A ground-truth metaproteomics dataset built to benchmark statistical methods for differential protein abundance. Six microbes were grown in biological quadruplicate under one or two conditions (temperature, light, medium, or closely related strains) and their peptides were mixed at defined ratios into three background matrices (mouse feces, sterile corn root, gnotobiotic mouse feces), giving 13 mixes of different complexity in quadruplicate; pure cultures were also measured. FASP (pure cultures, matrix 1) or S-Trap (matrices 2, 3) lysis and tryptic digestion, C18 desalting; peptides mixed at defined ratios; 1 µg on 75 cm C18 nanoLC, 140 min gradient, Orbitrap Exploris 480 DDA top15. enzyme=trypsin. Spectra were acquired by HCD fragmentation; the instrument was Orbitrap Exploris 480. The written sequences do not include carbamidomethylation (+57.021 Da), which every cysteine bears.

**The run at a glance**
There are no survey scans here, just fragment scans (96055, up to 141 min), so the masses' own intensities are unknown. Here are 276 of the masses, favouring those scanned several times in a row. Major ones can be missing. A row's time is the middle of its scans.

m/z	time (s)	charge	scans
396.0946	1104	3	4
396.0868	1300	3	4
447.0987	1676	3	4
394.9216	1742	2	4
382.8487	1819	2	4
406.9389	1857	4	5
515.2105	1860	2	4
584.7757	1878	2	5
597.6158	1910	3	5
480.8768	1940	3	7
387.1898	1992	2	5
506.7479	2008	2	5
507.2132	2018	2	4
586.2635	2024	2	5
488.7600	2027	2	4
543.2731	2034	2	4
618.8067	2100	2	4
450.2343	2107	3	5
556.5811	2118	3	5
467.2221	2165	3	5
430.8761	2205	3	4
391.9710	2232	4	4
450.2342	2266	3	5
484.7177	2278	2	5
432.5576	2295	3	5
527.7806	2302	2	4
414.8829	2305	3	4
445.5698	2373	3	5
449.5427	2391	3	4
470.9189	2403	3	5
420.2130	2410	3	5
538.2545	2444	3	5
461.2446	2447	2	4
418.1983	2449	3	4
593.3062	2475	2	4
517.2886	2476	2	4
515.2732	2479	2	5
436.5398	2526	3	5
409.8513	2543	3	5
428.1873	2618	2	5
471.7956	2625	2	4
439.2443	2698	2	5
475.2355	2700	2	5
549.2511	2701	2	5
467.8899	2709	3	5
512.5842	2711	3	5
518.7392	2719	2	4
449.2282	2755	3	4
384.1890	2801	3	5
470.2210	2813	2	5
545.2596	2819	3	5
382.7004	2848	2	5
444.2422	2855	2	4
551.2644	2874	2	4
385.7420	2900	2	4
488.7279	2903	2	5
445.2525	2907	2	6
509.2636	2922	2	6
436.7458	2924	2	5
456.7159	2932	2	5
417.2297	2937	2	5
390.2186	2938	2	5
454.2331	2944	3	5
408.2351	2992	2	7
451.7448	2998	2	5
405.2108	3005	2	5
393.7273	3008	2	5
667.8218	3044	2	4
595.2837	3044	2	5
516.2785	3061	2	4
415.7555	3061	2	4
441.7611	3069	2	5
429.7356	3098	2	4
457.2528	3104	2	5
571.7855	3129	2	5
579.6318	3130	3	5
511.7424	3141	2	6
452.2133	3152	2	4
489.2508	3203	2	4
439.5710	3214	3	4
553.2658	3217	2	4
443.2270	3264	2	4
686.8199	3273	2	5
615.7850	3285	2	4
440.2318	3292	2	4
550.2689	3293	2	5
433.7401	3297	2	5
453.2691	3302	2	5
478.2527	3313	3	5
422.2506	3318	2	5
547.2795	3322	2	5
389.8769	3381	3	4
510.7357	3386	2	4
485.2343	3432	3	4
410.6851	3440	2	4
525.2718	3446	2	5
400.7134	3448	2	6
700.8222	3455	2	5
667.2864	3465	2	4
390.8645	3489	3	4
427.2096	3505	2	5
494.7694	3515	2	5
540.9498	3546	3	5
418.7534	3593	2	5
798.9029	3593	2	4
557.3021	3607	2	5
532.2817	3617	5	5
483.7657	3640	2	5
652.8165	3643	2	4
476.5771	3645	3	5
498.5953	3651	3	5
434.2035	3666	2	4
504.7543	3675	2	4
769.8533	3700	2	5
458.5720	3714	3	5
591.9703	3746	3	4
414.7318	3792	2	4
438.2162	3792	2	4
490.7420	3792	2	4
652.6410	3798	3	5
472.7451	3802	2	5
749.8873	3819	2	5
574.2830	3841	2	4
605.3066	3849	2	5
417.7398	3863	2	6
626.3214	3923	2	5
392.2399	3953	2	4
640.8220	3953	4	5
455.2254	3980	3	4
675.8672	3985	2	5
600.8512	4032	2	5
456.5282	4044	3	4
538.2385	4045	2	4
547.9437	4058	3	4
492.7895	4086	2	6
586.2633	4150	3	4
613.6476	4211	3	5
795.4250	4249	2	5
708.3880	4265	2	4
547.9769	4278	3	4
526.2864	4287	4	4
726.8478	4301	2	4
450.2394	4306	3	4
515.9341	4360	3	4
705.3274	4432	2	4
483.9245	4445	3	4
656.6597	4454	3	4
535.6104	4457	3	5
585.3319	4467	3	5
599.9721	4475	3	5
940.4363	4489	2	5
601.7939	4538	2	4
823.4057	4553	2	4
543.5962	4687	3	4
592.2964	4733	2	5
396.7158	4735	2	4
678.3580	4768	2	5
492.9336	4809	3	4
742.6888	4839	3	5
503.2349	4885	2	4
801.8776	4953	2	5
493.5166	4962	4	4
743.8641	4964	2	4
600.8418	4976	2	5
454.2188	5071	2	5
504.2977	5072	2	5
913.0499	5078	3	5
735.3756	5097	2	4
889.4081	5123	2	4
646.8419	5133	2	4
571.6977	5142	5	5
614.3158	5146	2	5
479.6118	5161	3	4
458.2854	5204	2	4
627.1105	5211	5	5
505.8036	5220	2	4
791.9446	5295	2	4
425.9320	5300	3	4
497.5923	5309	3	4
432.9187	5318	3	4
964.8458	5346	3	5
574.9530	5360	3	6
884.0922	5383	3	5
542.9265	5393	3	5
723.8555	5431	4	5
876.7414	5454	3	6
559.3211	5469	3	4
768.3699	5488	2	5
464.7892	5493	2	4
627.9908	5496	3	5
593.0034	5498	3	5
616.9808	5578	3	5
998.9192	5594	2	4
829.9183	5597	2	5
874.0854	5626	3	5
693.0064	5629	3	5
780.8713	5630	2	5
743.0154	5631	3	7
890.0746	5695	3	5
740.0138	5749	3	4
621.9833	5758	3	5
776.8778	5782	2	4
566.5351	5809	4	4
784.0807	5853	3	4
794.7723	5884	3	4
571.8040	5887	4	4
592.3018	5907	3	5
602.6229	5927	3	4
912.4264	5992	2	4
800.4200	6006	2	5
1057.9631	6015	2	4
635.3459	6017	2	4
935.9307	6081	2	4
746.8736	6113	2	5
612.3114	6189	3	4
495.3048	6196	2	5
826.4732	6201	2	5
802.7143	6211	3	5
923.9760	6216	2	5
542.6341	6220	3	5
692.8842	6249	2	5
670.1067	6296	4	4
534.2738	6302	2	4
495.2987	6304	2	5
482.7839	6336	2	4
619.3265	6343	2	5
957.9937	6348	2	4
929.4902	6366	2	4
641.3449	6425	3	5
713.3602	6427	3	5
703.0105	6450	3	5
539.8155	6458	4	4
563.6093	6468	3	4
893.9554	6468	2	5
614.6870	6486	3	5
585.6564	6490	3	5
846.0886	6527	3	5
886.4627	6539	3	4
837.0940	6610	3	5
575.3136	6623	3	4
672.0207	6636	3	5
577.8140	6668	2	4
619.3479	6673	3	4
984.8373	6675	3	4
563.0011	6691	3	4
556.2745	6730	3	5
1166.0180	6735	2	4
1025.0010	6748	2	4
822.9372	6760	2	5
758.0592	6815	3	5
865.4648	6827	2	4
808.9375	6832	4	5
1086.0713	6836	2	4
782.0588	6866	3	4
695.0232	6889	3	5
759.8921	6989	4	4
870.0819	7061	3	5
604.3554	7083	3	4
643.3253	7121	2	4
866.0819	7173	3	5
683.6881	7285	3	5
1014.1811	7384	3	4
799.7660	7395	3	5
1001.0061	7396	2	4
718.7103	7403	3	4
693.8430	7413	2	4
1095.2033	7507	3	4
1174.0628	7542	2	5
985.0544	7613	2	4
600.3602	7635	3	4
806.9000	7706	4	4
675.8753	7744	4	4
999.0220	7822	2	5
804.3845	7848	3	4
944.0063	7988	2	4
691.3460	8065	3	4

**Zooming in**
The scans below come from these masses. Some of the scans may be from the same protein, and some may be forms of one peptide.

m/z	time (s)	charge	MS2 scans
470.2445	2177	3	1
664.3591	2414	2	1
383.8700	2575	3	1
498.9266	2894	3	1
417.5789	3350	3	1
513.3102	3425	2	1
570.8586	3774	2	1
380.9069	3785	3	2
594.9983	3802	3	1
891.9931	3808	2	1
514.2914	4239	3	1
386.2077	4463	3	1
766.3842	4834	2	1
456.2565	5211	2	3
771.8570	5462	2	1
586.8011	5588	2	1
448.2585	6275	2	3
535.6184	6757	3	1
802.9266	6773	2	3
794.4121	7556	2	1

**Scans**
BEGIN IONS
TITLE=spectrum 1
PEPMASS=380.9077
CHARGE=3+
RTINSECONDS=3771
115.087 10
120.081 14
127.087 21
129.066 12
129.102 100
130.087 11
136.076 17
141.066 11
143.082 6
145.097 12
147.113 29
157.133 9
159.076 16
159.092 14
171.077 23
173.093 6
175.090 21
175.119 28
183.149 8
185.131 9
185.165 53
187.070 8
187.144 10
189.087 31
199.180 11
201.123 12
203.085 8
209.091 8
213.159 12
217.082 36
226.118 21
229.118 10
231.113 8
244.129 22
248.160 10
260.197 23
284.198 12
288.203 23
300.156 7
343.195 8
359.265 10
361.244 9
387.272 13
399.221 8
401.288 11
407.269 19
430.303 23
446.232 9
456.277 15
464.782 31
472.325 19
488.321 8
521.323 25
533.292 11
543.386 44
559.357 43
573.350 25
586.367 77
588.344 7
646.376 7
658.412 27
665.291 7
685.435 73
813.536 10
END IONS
Best candidate: VLDKVNAIIR
Probability correct: 99%
Could also be: none
Fragment ions: 175.119: y1; 288.203: y2; 401.288: y3; 472.325: y4; 586.367: y5; 685.435: y6; 813.536: y7; 407.269: y7 2+; 464.782: y8 2+; 521.323: y9 2+; 213.159: b2; 456.277: b4; 185.165: a2; 343.195: internal DKV
Probably mixed in: TDIAVIK/2 at m/z 380.23, with 147.113: y1; 217.082: b2; 260.197: y2; 359.265: y3; 430.303: y4; 543.386: y5; 658.412: y6

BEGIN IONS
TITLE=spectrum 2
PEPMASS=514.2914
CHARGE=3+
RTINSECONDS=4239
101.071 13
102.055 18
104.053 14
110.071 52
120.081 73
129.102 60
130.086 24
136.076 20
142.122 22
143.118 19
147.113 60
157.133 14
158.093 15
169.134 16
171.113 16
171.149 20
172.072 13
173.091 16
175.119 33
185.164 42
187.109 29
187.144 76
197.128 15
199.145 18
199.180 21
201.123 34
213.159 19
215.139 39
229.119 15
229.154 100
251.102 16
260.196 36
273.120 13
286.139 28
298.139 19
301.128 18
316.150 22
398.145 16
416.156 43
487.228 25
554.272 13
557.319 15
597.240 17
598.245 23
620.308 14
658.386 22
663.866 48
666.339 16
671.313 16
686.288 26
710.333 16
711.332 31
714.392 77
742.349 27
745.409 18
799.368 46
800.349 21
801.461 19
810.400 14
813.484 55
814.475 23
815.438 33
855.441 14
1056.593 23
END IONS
Best candidate: ITGNVDKPDDLILK
Probability correct: 99%
Could also be: none
Fragment ions: 147.113: y1; 260.196: y2; 187.144: y3 2+; 1056.593: y9; 663.866: y12 2+; 714.392: y13 2+; 215.139: b2; 129.102: y1-H2O; 130.086: y1-NH3; 197.128: b2-H2O; 273.120: internal TGN

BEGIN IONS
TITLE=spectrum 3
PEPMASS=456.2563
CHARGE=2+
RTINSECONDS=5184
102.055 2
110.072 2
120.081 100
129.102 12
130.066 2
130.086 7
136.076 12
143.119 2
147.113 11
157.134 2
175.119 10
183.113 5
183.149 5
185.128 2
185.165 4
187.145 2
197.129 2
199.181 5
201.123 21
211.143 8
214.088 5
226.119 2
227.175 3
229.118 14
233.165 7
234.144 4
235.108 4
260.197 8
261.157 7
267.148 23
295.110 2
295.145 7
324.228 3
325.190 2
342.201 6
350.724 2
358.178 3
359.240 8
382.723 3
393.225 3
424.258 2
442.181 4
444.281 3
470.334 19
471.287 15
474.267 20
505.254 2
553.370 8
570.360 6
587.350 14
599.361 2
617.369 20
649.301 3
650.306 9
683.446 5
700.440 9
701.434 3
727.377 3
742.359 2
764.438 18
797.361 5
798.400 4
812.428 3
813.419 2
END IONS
Best candidate: FFM[+15.9949]PILK
Probability correct: 99%
Could also be: none
Fragment ions: 147.113: y1; 260.197: y2; 470.334: y4; 617.369: y5; 764.438: y6; 382.723: y6 2+; 295.145: b2; 442.181: b3; 129.102: y1-H2O; 130.086: y1-NH3; 553.370: y5-CH4SO; 700.440: y6-CH4SO; 350.724: y6-CH4SO 2+; 267.148: a2; 424.258: prec-CH4SO 2+; 183.149: internal PI-CO; 199.181: internal IL-CO; 211.143: internal PI; 227.175: internal IL; 295.110: internal FM[+15.9949]; 324.228: internal PIL; 358.178: internal M[+15.9949]PI; 120.081: Imm-F

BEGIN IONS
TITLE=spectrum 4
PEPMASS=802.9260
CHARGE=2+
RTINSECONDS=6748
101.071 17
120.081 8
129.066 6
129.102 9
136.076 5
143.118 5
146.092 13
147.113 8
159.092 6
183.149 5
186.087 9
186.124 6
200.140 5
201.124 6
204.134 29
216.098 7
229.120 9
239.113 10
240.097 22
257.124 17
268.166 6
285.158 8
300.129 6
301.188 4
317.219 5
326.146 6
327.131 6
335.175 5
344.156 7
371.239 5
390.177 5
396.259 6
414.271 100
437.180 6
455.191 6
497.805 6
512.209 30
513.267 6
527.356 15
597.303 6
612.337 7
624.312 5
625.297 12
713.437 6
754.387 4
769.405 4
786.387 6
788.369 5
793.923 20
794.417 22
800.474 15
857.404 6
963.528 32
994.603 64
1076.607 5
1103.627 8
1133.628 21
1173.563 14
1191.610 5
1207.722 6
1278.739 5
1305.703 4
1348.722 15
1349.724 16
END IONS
Best candidate: QQSQGIYSWLPLGK
Probability correct: 99%
Could also be: none
Fragment ions: 147.113: y1; 204.134: y2; 317.219: y3; 414.271: y4; 527.356: y5; 713.437: y6; 800.474: y7; 963.528: y8; 1076.607: y9; 1133.628: y10; 1348.722: y12; 257.124: b2; 344.156: b3; 129.102: y1-H2O; 186.124: y2-H2O; 396.259: y4-H2O; 239.113: b2-H2O; 240.097: b2-NH3; 326.146: b3-H2O; 327.131: b3-NH3; 455.191: b4-NH3; 512.209: b5-NH3; 624.312: b6-H2O; 625.297: b6-NH3; 1173.563: b10-H2O; 101.071: a1; 793.923: prec-H2O 2+; 794.417: prec-NH3 2+; 186.087: internal QG; 216.098: internal QS; 268.166: internal PLG; 437.180: internal YSW; 136.076: Imm-Y; 159.092: Imm-W; 1349.724: y12 13C
Probably mixed in: EVVANVPPLAGISLAR/2 at m/z 803.47, with 229.120: b2; 513.267: b5; 612.337: b6; 994.603: y10; 1207.722: y12

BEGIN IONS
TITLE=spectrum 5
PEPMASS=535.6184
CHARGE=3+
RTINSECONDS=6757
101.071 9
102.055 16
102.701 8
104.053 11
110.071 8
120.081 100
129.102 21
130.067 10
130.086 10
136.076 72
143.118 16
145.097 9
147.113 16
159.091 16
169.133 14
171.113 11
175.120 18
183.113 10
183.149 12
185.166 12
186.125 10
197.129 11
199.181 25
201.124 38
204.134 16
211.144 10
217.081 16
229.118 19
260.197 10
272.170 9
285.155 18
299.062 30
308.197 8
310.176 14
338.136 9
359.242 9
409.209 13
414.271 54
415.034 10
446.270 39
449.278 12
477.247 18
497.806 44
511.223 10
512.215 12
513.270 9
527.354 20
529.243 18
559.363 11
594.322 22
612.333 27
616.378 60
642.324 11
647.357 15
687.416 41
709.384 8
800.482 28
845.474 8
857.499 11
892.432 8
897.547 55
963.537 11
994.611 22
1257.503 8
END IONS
Same neutral mass as scan 4, in a different charge state and at about the same time. The peaks in common include scan 4's y1, y2, y4, y5, y7 and y8.
Best candidate: QQSQGIYSWLPLGK
Probability correct: 99%
Could also be: none
Fragment ions: 147.113: y1; 204.134: y2; 414.271: y4; 527.354: y5; 800.482: y7; 963.537: y8; 529.243: b5; 642.324: b6; 892.432: b8; 129.102: y1-H2O; 130.086: y1-NH3; 186.125: y2-H2O; 511.223: b5-H2O; 512.215: b5-NH3; 101.071: a1; 136.076: Imm-Y; 159.091: Imm-W
Probably mixed in: EVVANVPPLAGISLAR/3 at m/z 535.99, with 175.120: y1; 229.118: b2; 359.242: y3; 513.270: b5; 559.363: y5; 616.378: y6; 687.416: y7; 994.611: y10

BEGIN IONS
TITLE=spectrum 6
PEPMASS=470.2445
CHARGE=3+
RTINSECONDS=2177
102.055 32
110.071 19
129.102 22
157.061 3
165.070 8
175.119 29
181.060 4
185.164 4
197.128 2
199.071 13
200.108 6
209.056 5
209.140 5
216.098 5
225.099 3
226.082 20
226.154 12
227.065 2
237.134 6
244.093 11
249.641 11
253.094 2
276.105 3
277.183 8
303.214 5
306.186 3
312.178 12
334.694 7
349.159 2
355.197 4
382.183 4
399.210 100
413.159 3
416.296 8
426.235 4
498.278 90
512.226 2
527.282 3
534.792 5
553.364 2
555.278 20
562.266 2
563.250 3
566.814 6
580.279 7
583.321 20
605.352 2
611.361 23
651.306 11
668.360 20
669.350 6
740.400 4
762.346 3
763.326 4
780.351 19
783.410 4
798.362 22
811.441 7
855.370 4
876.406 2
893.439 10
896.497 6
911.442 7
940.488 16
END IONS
Best candidate: ENPKEAEIVSHR
Probability correct: 99%
Could also be: none
Fragment ions: 175.119: y1; 312.178: y2; 399.210: y3; 200.108: y3 2+; 498.278: y4; 249.641: y4 2+; 611.361: y5; 306.186: y5 2+; 740.400: y6; 811.441: y7; 940.488: y8; 534.792: y9 2+; 583.321: y10 2+; 244.093: b2; 798.362: b7; 911.442: b8; 382.183: y3-NH3; 226.082: b2-H2O; 227.065: b2-NH3; 580.279: b5-H2O; 651.306: b6-H2O; 780.351: b7-H2O; 893.439: b8-H2O; 102.055: a1; 216.098: a2; 225.099: internal SH; 226.154: internal PK; 355.197: internal PKE; 426.235: internal PKEA; 555.278: internal PKEAE; 668.360: internal PKEAEI; 110.071: Imm-H
Probably mixed in: M[+15.9949]QHVIDDHLKR/3 at m/z 469.91, with 303.214: y2; 413.159: b3; 416.296: y3; 512.226: b4; 783.410: y6; 855.370: b7; 896.497: y7

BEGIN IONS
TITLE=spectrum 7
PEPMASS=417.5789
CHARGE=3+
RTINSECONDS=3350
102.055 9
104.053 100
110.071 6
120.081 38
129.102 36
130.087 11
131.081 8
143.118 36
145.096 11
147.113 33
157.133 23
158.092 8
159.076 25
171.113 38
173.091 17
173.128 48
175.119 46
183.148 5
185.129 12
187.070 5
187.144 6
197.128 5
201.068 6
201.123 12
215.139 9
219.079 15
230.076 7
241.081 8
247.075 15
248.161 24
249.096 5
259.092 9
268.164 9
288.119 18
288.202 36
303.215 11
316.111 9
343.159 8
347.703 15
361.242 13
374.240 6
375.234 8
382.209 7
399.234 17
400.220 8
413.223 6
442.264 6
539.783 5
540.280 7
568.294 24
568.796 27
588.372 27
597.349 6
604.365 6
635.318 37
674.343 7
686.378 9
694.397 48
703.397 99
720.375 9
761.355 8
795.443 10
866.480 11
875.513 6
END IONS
Best candidate: VALTATPALHTR
Probability correct: 99%
Could also be: none
Fragment ions: 175.119: y1; 413.223: y3; 597.349: y5; 694.397: y6; 347.703: y6 2+; 795.443: y7; 866.480: y8; 171.113: b2; 158.092: y1-NH3; 143.118: a2; 110.071: Imm-H

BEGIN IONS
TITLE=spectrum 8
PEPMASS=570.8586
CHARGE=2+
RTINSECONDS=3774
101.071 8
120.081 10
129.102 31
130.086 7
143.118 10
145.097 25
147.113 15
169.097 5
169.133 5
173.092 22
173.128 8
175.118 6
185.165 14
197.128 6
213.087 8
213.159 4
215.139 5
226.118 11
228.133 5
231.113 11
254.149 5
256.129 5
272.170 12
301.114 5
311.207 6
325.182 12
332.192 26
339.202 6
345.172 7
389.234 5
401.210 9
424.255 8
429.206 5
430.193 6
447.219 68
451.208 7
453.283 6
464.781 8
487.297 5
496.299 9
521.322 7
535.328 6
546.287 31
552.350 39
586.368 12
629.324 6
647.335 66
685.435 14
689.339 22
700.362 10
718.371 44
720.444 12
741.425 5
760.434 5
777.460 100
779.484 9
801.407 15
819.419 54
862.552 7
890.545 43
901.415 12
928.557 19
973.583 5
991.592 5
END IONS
The same neutral mass as scan 1, at another charge and at about the same time. Recurring here: scan 1's b2, y1, y5, y6, y8 2+ and y9 2+.
Best candidate: VLDKVNAIIR
Probability correct: 90%
Could also be: none
Fragment ions: 175.118: y1; 586.368: y5; 685.435: y6; 928.557: y8; 464.781: y8 2+; 521.322: y9 2+; 213.159: b2; 185.165: a2
Probably mixed in: KPVQVPAGITATVDGQK/3 at m/z 570.33, with 147.113: y1; 332.192: y3; 447.219: y4; 453.283: b4; 546.287: y5; 552.350: b5; 647.335: y6; 718.371: y7; 777.460: b8; 819.419: y8; 890.545: b9; 991.592: b10

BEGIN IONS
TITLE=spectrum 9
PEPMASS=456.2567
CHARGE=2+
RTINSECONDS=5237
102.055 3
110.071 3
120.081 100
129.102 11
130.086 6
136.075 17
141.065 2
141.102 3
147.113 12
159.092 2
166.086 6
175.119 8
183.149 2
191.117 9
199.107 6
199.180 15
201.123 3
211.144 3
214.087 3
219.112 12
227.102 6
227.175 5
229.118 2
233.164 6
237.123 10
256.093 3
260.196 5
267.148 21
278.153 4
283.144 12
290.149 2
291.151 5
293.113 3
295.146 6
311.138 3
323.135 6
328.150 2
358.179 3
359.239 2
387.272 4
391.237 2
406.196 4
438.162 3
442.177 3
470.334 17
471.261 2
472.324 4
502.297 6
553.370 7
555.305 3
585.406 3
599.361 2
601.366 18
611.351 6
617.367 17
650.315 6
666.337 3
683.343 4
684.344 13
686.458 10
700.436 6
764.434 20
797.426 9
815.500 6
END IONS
The same precursor as scan 3. Shared peaks include that scan's b2, b3, y1, y2, y4, y5 and y6.
Best candidate: FFM[+15.9949]PILK
Probability correct: 98%
Could also be: none
Fragment ions: 147.113: y1; 260.196: y2; 470.334: y4; 617.367: y5; 764.434: y6; 295.146: b2; 442.177: b3; 129.102: y1-H2O; 130.086: y1-NH3; 553.370: y5-CH4SO; 700.436: y6-CH4SO; 267.148: a2; 183.149: internal PI-CO; 199.180: internal IL-CO; 211.144: internal PI; 227.175: internal IL; 358.179: internal M[+15.9949]PI; 471.261: internal M[+15.9949]PIL; 120.081: Imm-F

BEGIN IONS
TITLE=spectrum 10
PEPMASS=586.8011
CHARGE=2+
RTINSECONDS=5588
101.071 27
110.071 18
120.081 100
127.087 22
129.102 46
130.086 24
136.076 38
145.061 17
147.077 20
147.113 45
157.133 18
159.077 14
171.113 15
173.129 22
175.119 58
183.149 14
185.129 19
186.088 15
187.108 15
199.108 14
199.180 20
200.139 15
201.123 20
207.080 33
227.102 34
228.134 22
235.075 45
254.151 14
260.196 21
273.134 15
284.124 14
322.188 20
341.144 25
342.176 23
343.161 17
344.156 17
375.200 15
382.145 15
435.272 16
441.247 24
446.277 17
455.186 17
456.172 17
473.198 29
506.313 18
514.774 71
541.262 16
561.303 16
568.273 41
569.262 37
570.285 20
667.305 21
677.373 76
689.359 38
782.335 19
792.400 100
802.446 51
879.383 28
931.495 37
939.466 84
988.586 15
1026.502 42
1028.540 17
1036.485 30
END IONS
Best candidate: SGPELQDWLK
Probability correct: 99%
Could also be: none
Fragment ions: 147.113: y1; 260.196: y2; 446.277: y3; 561.303: y4; 689.359: y5; 802.446: y6; 931.495: y7; 1028.540: y8; 514.774: y8 2+; 145.061: b2; 1026.502: b9; 129.102: y1-H2O; 130.086: y1-NH3; 284.124: internal GPE; 101.071: Imm-Q

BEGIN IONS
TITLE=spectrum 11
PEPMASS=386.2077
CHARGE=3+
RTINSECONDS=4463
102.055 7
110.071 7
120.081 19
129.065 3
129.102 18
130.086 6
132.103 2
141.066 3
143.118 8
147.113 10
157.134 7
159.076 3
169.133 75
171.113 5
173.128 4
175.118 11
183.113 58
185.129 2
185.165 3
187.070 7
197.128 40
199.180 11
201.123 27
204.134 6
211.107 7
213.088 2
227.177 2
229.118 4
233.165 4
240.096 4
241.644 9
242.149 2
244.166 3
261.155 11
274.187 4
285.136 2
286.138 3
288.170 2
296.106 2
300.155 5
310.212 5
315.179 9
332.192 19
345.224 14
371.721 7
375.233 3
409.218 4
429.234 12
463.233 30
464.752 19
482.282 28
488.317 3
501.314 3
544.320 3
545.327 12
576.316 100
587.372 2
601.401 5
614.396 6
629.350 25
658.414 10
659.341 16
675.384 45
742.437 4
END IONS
Best candidate: EVADIFHAVR
Probability correct: 99%
Could also be: none
Fragment ions: 175.118: y1; 274.187: y2; 345.224: y3; 482.282: y4; 241.644: y4 2+; 629.350: y5; 315.179: y5 2+; 742.437: y6; 371.721: y6 2+; 429.234: y7 2+; 464.752: y8 2+; 229.118: b2; 300.155: b3; 211.107: b2-H2O; 102.055: a1; 201.123: a2; 286.138: internal VAD; 110.071: Imm-H; 120.081: Imm-F

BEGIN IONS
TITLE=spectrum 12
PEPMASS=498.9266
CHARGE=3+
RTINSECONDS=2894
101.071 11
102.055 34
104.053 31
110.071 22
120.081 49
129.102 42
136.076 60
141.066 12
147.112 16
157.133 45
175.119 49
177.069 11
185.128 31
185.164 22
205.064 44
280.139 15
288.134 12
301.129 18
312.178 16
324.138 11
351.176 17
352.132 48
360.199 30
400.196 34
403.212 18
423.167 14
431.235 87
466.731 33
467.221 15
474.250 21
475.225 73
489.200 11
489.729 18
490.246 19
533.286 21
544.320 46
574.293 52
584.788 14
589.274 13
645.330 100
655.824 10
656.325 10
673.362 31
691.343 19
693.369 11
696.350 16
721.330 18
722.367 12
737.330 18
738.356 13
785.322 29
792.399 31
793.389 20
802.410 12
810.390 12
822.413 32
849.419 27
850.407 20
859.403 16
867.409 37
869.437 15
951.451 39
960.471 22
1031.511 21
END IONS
Best candidate: LAAAHASAEELANAR
Probability correct: 99%
Could also be: none
Fragment ions: 175.119: y1; 360.199: y3; 431.235: y4; 544.320: y5; 673.362: y6; 802.410: y7; 960.471: y9; 1031.511: y10; 584.788: y11 2+; 655.824: y13 2+; 691.343: y14 2+; 185.128: b2; 693.369: b8; 822.413: b9; 951.451: b10; 467.221: b10-H2O 2+; 157.133: a2; 280.139: internal AAH; 351.176: internal AAAH; 102.055: Imm-E; 110.071: Imm-H; 656.325: y13 2+ 13C
Probably mixed in: M[+15.9949]GFAVGNER/2 at m/z 498.73, with 205.064: b2; 352.132: b3; 423.167: b4; 475.225: y4; 574.293: y5; 645.330: y6; 792.399: y7; 849.419: y8

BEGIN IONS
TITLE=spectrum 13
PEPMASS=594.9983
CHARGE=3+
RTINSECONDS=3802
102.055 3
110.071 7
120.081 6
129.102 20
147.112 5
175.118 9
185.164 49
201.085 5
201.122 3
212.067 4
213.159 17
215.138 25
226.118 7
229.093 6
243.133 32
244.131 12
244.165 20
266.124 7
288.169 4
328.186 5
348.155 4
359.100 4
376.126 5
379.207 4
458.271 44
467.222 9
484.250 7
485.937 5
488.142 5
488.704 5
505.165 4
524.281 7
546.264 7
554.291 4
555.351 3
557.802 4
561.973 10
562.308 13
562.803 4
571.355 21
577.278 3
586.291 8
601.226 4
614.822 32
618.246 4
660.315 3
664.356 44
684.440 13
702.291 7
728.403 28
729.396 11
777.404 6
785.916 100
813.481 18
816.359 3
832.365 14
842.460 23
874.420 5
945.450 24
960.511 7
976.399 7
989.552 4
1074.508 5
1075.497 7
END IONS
Relative to scan 8, this peptide measures about 642.27 Da heavier. Shared peaks include that scan's b2 and y1. Moved by the same mass, divided by the ion's charge: scan 8's y8 2+ to 785.916 (y13 2+ here), y9 2+ to 842.460 (y14 2+ here).
Best candidate: VLDKVNAIIRDEQNR
Probability correct: 99%
Could also be: none
Fragment ions: 175.118: y1; 546.264: y4; 557.802: y9 2+; 614.822: y10 2+; 664.356: y11 2+; 728.403: y12 2+; 485.937: y12 3+; 785.916: y13 2+; 524.281: y13 3+; 842.460: y14 2+; 561.973: y14 3+; 213.159: b2; 328.186: b3; 555.351: b5; 777.404: y13-NH3 2+; 185.164: a2; 244.131: internal DK; 102.055: Imm-E; 562.308: y14 3+ 13C
Probably mixed in: NNM[+15.9949]EIIPVSR/2 at m/z 594.80, with 229.093: b2; 376.126: b3; 458.271: y4; 571.355: y5; 684.440: y6; 813.481: y7; 960.511: y8

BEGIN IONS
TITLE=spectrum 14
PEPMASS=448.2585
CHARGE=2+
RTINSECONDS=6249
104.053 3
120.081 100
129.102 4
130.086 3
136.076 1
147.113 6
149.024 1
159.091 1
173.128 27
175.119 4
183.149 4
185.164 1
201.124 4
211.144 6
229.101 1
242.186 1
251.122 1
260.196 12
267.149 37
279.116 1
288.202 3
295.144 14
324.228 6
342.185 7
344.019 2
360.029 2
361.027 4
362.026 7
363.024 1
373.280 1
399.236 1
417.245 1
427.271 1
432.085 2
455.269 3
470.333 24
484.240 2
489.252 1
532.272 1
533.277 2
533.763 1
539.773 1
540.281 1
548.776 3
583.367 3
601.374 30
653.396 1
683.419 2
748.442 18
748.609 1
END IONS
Relative to scan 3, this peptide measures about 16.00 Da lighter. The peaks in common include scan 3's b2, y1, y2 and y4. Shifted by that mass: that scan's y5 to 601.374, y6 to 748.442.
Best candidate: FFMPILK
Probability correct: 99%
Could also be: none
Fragment ions: 147.113: y1; 260.196: y2; 373.280: y3; 470.333: y4; 601.374: y5; 748.442: y6; 295.144: b2; 129.102: y1-H2O; 130.086: y1-NH3; 242.186: y2-H2O; 267.149: a2; 183.149: internal PI-CO; 211.144: internal PI; 229.101: internal MP; 251.122: internal FM-CO; 279.116: internal FM; 324.228: internal PIL; 342.185: internal MPI; 455.269: internal MPIL; 489.252: internal FMPI; 104.053: Imm-M; 120.081: Imm-F

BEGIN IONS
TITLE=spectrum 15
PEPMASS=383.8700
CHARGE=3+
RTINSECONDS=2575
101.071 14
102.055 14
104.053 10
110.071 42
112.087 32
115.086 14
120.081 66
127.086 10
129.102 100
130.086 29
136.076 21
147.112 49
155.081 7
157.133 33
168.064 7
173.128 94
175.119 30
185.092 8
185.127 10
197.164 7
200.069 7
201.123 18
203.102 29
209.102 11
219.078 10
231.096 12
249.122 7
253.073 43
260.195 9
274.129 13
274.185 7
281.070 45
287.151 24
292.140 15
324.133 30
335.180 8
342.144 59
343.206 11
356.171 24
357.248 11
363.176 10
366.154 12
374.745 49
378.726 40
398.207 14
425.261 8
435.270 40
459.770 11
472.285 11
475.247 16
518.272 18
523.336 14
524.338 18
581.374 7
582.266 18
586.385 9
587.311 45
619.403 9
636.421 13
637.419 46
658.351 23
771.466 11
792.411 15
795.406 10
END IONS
Best candidate: SLGPHAPDTVR
Probability correct: 99%
Could also be: none
Fragment ions: 175.119: y1; 274.185: y2; 587.311: y5; 658.351: y6; 795.406: y7; 398.207: y7 2+; 475.247: y9 2+; 201.123: b2; 173.128: a2; 292.140: internal GPH; 363.176: internal GPHA; 110.071: Imm-H; 112.087: Imm-R-NH3

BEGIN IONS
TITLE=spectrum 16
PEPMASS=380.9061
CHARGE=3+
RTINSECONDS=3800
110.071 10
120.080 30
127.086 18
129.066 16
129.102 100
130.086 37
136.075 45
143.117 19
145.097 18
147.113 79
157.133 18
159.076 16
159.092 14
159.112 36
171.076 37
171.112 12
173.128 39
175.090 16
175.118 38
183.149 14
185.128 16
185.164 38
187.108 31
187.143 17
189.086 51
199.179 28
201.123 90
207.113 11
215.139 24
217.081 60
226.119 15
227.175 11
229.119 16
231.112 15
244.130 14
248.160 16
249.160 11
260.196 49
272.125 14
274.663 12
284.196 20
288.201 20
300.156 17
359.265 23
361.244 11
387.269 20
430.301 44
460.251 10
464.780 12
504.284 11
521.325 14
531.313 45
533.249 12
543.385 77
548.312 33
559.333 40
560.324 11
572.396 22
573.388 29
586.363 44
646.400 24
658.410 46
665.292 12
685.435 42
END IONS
The same precursor as scan 1 and at about the same time. Recurring here: scan 1's y1, y2, y5, y6, y8 2+ and y9 2+.
Best candidate: VLDKVNAIIR
Probability correct: 90%
Could also be: none
Fragment ions: 175.118: y1; 288.201: y2; 586.363: y5; 685.435: y6; 464.780: y8 2+; 521.325: y9 2+; 185.164: a2

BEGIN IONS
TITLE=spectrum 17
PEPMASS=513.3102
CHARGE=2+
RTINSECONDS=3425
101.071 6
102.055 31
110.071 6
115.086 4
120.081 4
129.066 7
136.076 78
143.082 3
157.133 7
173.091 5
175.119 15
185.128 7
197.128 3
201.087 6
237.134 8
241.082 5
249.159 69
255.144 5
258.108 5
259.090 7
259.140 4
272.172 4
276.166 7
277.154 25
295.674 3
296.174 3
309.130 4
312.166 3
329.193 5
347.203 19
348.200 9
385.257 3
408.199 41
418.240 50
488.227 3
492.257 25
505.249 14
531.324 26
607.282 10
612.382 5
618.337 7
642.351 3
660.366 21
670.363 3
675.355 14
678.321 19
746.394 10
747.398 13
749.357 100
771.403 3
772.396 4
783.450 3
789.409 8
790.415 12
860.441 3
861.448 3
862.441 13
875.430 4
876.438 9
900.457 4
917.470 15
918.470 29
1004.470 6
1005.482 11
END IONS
Best candidate: LATQQVLPR
Probability correct: 90%
Could also be: none
Fragment ions: 175.119: y1; 272.172: y2; 385.257: y3; 612.382: y5; 185.128: b2; 255.144: y2-NH3; 157.133: a2; 101.071: Imm-Q
Probably mixed in: VHGNPLGAEEIAATR/3 at m/z 512.27, with 237.134: b2; 276.166: y2; 347.203: y3; 408.199: b4; 418.240: y4; 505.249: b5; 531.324: y5; 618.337: b6; 660.366: y6; 675.355: b7; 746.394: b8; 789.409: y7; 860.441: y8; 917.470: y9

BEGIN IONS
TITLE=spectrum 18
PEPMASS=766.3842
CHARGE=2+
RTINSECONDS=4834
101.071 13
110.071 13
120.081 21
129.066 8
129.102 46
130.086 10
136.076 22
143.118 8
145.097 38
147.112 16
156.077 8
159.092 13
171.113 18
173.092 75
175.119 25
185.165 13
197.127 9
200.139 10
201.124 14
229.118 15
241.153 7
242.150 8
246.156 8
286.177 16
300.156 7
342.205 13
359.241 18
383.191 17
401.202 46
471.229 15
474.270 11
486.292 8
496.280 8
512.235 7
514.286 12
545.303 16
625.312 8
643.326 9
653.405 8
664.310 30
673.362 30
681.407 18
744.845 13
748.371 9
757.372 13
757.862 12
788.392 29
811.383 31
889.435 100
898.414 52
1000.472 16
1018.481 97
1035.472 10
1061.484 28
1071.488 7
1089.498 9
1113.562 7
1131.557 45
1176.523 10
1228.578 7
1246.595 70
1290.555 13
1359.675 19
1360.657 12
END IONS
Best candidate: TALDLETDQADIAR
Probability correct: 99%
Could also be: none
Fragment ions: 175.119: y1; 246.156: y2; 359.241: y3; 474.270: y4; 545.303: y5; 673.362: y6; 788.392: y7; 889.435: y8; 1018.481: y9; 1131.557: y10; 1246.595: y11; 1359.675: y12; 173.092: b2; 286.177: b3; 401.202: b4; 514.286: b5; 643.326: b6; 1000.472: y9-H2O; 1113.562: y10-H2O; 1228.578: y11-H2O; 383.191: b4-H2O; 496.280: b5-H2O; 625.312: b6-H2O; 145.097: a2; 486.292: a5; 757.372: prec-H2O 2+; 201.124: internal LD-CO; 229.118: internal LD; 300.156: internal ALD; 342.205: internal LDL; 101.071: Imm-Q
Probably mixed in: LGANDYSFGGNFNR/2 at m/z 766.35, with 171.113: b2; 242.150: b3; 811.383: y7; 898.414: y8; 1061.484: y9; 1290.555: y11

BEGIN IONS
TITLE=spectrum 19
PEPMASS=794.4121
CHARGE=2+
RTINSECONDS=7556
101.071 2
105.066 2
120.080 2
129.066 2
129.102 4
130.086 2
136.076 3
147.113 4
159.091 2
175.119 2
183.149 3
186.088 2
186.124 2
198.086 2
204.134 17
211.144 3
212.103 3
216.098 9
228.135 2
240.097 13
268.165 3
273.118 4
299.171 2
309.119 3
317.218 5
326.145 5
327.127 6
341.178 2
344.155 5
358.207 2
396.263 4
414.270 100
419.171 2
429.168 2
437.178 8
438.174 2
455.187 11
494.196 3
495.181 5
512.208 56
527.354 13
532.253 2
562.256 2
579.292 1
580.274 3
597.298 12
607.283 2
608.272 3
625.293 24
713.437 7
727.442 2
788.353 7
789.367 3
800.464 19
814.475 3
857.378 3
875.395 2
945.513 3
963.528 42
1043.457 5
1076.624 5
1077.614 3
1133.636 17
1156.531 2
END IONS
Relative to scan 5, the neutral mass is about 17.02 Da lighter. Shared peaks include scan 5's y1, y2, y4, y5, y7 and y8. Moved by the same mass: that scan's b5 to 512.208, b6 to 625.293, b8 to 875.395.
Best candidate: [-17.0265]-QQSQGIYSWLPLGK
Probability correct: 99%
Could also be: none
Fragment ions: 147.113: y1; 204.134: y2; 317.218: y3; 414.270: y4; 527.354: y5; 713.437: y6; 800.464: y7; 963.528: y8; 1133.636: y10; 240.097: b2; 327.127: b3; 455.187: b4; 512.208: b5; 625.293: b6; 788.353: b7; 875.395: b8; 129.102: y1-H2O; 130.086: y1-NH3; 186.124: y2-H2O; 396.263: y4-H2O; 945.513: y8-H2O; 309.119: b3-H2O; 437.178: b4-H2O; 494.196: b5-H2O; 495.181: b5-NH3; 607.283: b6-H2O; 608.272: b6-NH3; 857.378: b8-H2O; 1043.457: b9-H2O; 1156.531: b10-H2O; 212.103: a2; 597.298: a6; 183.149: internal LP-CO; 186.088: internal QG; 198.086: internal QS-H2O; 211.144: internal LP; 216.098: internal QS; 268.165: internal PLG; 273.118: internal SQG; 299.171: internal QGI; 326.145: internal QSQ-H2O; 344.155: internal QSQ; 101.071: Imm-Q; 136.076: Imm-Y; 159.091: Imm-W

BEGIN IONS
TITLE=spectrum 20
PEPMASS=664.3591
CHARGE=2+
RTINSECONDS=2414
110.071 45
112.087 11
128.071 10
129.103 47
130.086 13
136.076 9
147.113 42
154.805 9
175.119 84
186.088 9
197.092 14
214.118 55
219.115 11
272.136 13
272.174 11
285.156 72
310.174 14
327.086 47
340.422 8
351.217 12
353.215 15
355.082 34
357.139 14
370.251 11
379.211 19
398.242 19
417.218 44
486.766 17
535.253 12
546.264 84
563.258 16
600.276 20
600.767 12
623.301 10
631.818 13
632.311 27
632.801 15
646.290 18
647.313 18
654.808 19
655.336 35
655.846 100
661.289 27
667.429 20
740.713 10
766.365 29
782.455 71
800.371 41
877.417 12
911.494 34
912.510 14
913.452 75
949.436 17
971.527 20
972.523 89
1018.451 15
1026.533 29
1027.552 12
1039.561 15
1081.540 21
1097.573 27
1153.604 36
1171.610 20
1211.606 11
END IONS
Best candidate: VNAIIRDEQNR
Probability correct: 99%
Could also be: none
Fragment ions: 175.119: y1; 417.218: y3; 546.264: y4; 661.289: y5; 214.118: b2; 285.156: b3; 398.242: b4; 667.429: b6; 782.455: b7; 911.494: b8; 1039.561: b9; 1153.604: b10; 272.136: y2-NH3; 800.371: y6-NH3; 913.452: y7-NH3; 1026.533: y8-NH3; 1097.573: y9-NH3; 1211.606: y10-NH3; 197.092: b2-NH3; 655.846: prec-NH3 2+; 186.088: internal NA; 112.087: Imm-R-NH3

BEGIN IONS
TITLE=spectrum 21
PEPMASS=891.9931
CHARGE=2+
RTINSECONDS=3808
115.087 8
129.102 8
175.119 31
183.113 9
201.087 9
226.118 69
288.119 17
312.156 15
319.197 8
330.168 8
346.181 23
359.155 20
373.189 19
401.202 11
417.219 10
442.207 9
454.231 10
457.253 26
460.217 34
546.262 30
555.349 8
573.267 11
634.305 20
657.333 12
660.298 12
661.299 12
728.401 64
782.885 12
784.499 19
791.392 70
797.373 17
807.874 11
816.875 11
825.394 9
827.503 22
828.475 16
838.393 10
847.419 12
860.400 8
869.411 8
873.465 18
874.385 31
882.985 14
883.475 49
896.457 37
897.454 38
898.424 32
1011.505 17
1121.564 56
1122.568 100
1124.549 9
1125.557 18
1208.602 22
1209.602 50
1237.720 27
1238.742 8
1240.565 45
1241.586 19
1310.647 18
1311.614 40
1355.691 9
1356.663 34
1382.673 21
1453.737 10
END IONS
Same neutral mass as scan 13, at another charge and at about the same time. The peaks in common include scan 13's b5, y1, y4 and y12 2+.
Best candidate: VLDKVNAIIRDEQNR
Probability correct: 90%
Could also be: none
Fragment ions: 175.119: y1; 417.219: y3; 546.262: y4; 728.401: y12 2+; 555.349: b5; 1237.720: b11; 882.985: prec-H2O 2+; 883.475: prec-NH3 2+
Probably mixed in: AEPQFSPQPAAAEPNAR/2 at m/z 890.93, with 201.087: b2; 457.253: y4; 573.267: b5; 657.333: y6; 660.298: b6; 896.457: y9; 1121.564: y11; 1208.602: y12

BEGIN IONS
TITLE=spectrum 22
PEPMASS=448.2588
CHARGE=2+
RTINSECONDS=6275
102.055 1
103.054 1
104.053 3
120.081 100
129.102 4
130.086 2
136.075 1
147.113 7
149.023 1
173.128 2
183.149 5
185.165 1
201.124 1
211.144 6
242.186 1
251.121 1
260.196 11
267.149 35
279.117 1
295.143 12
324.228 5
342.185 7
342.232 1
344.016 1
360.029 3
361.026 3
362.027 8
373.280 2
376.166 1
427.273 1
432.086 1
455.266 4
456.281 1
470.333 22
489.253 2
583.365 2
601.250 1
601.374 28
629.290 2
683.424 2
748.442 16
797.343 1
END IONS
Same precursor as scan 14 and at about the same time. Shared peaks include that scan's b2, y1, y2, y3, y4, y5 and y6.
Best candidate: FFMPILK
Probability correct: 99%
Could also be: none
Fragment ions: 147.113: y1; 260.196: y2; 373.280: y3; 470.333: y4; 601.374: y5; 748.442: y6; 295.143: b2; 129.102: y1-H2O; 130.086: y1-NH3; 242.186: y2-H2O; 267.149: a2; 183.149: internal PI-CO; 211.144: internal PI; 251.121: internal FM-CO; 279.117: internal FM; 324.228: internal PIL; 342.185: internal MPI; 376.166: internal FMP; 455.266: internal MPIL; 489.253: internal FMPI; 104.053: Imm-M; 120.081: Imm-F

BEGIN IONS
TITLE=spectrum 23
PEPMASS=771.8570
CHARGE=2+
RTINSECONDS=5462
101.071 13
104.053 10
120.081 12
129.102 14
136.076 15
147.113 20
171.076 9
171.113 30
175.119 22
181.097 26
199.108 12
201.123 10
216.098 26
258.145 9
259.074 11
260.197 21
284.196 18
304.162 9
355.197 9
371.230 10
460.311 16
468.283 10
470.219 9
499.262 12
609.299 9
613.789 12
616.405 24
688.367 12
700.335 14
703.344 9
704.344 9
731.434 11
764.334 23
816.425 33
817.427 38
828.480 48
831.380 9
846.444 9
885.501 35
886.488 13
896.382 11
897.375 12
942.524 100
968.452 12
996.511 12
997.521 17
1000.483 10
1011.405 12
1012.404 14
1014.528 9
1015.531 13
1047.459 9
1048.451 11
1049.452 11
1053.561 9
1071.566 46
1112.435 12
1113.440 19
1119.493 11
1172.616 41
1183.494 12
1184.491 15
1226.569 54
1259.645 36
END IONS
Best candidate: NTTPEDYITGFER
Probability correct: 90%
Could also be: none
Fragment ions: 175.119: y1; 304.162: y2; 609.299: y5; 1226.569: y10; 613.789: y10 2+; 216.098: b2; 120.081: Imm-F; 136.076: Imm-Y
Probably mixed in: IPSAVGYQPTLATDMGQM[+15.9949]QER/3 at m/z 770.37, with 468.283: b5; 688.367: b7; 764.334: y6; 816.425: b8; 1014.528: b10

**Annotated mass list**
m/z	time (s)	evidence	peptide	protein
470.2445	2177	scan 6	ENPKEAEIVSHR	proS
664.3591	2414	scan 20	VNAIIRDEQNR	proS
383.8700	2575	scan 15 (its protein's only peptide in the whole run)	SLGPHAPDTVR	Integrase-like protein (Q1M8B9) (rests on one peptide)
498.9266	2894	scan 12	LAAAHASAEELANAR	hsdRch
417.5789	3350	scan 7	VALTATPALHTR	hsdRch
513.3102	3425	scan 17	LATQQVLPR	hsdRch
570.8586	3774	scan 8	VLDKVNAIIR	proS
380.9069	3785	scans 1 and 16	VLDKVNAIIR	proS
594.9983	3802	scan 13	VLDKVNAIIRDEQNR	proS
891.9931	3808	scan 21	VLDKVNAIIRDEQNR	proS
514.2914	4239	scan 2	ITGNVDKPDDLILK	hsdRch
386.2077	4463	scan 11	EVADIFHAVR	hsdRch
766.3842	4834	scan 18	TALDLETDQADIAR	hsdRch
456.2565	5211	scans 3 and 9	FFM[+15.9949]PILK	proS
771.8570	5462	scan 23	NTTPEDYITGFER	hsdRch
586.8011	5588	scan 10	SGPELQDWLK	hsdRch
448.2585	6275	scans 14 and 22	FFMPILK	proS
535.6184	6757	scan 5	QQSQGIYSWLPLGK	proS
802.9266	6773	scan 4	QQSQGIYSWLPLGK	proS
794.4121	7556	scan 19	[-17.0265]-QQSQGIYSWLPLGK	proS

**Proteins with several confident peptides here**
- Scans 1, 3, 4, 5, 6, 8, 9, 13, 14, 16, 19, 20, 21 and 22: 6 peptides of Proline--tRNA ligase (proS, Q1MIJ6, Rhizobium johnstonii). These scans cover residues 6-24, 34-47 and 49-63 of its 440 residues.
- Scans 2, 7, 10, 11, 12, 17, 18 and 23: 8 peptides of Type I restriction enzyme R subunit (hsdRch, Q1MKA9, Rhizobium johnstonii). These scans cover residues 70-88, 165-179, 199-212, 600-611, 753-766, 915-924 and 966-978 of its 1136 residues.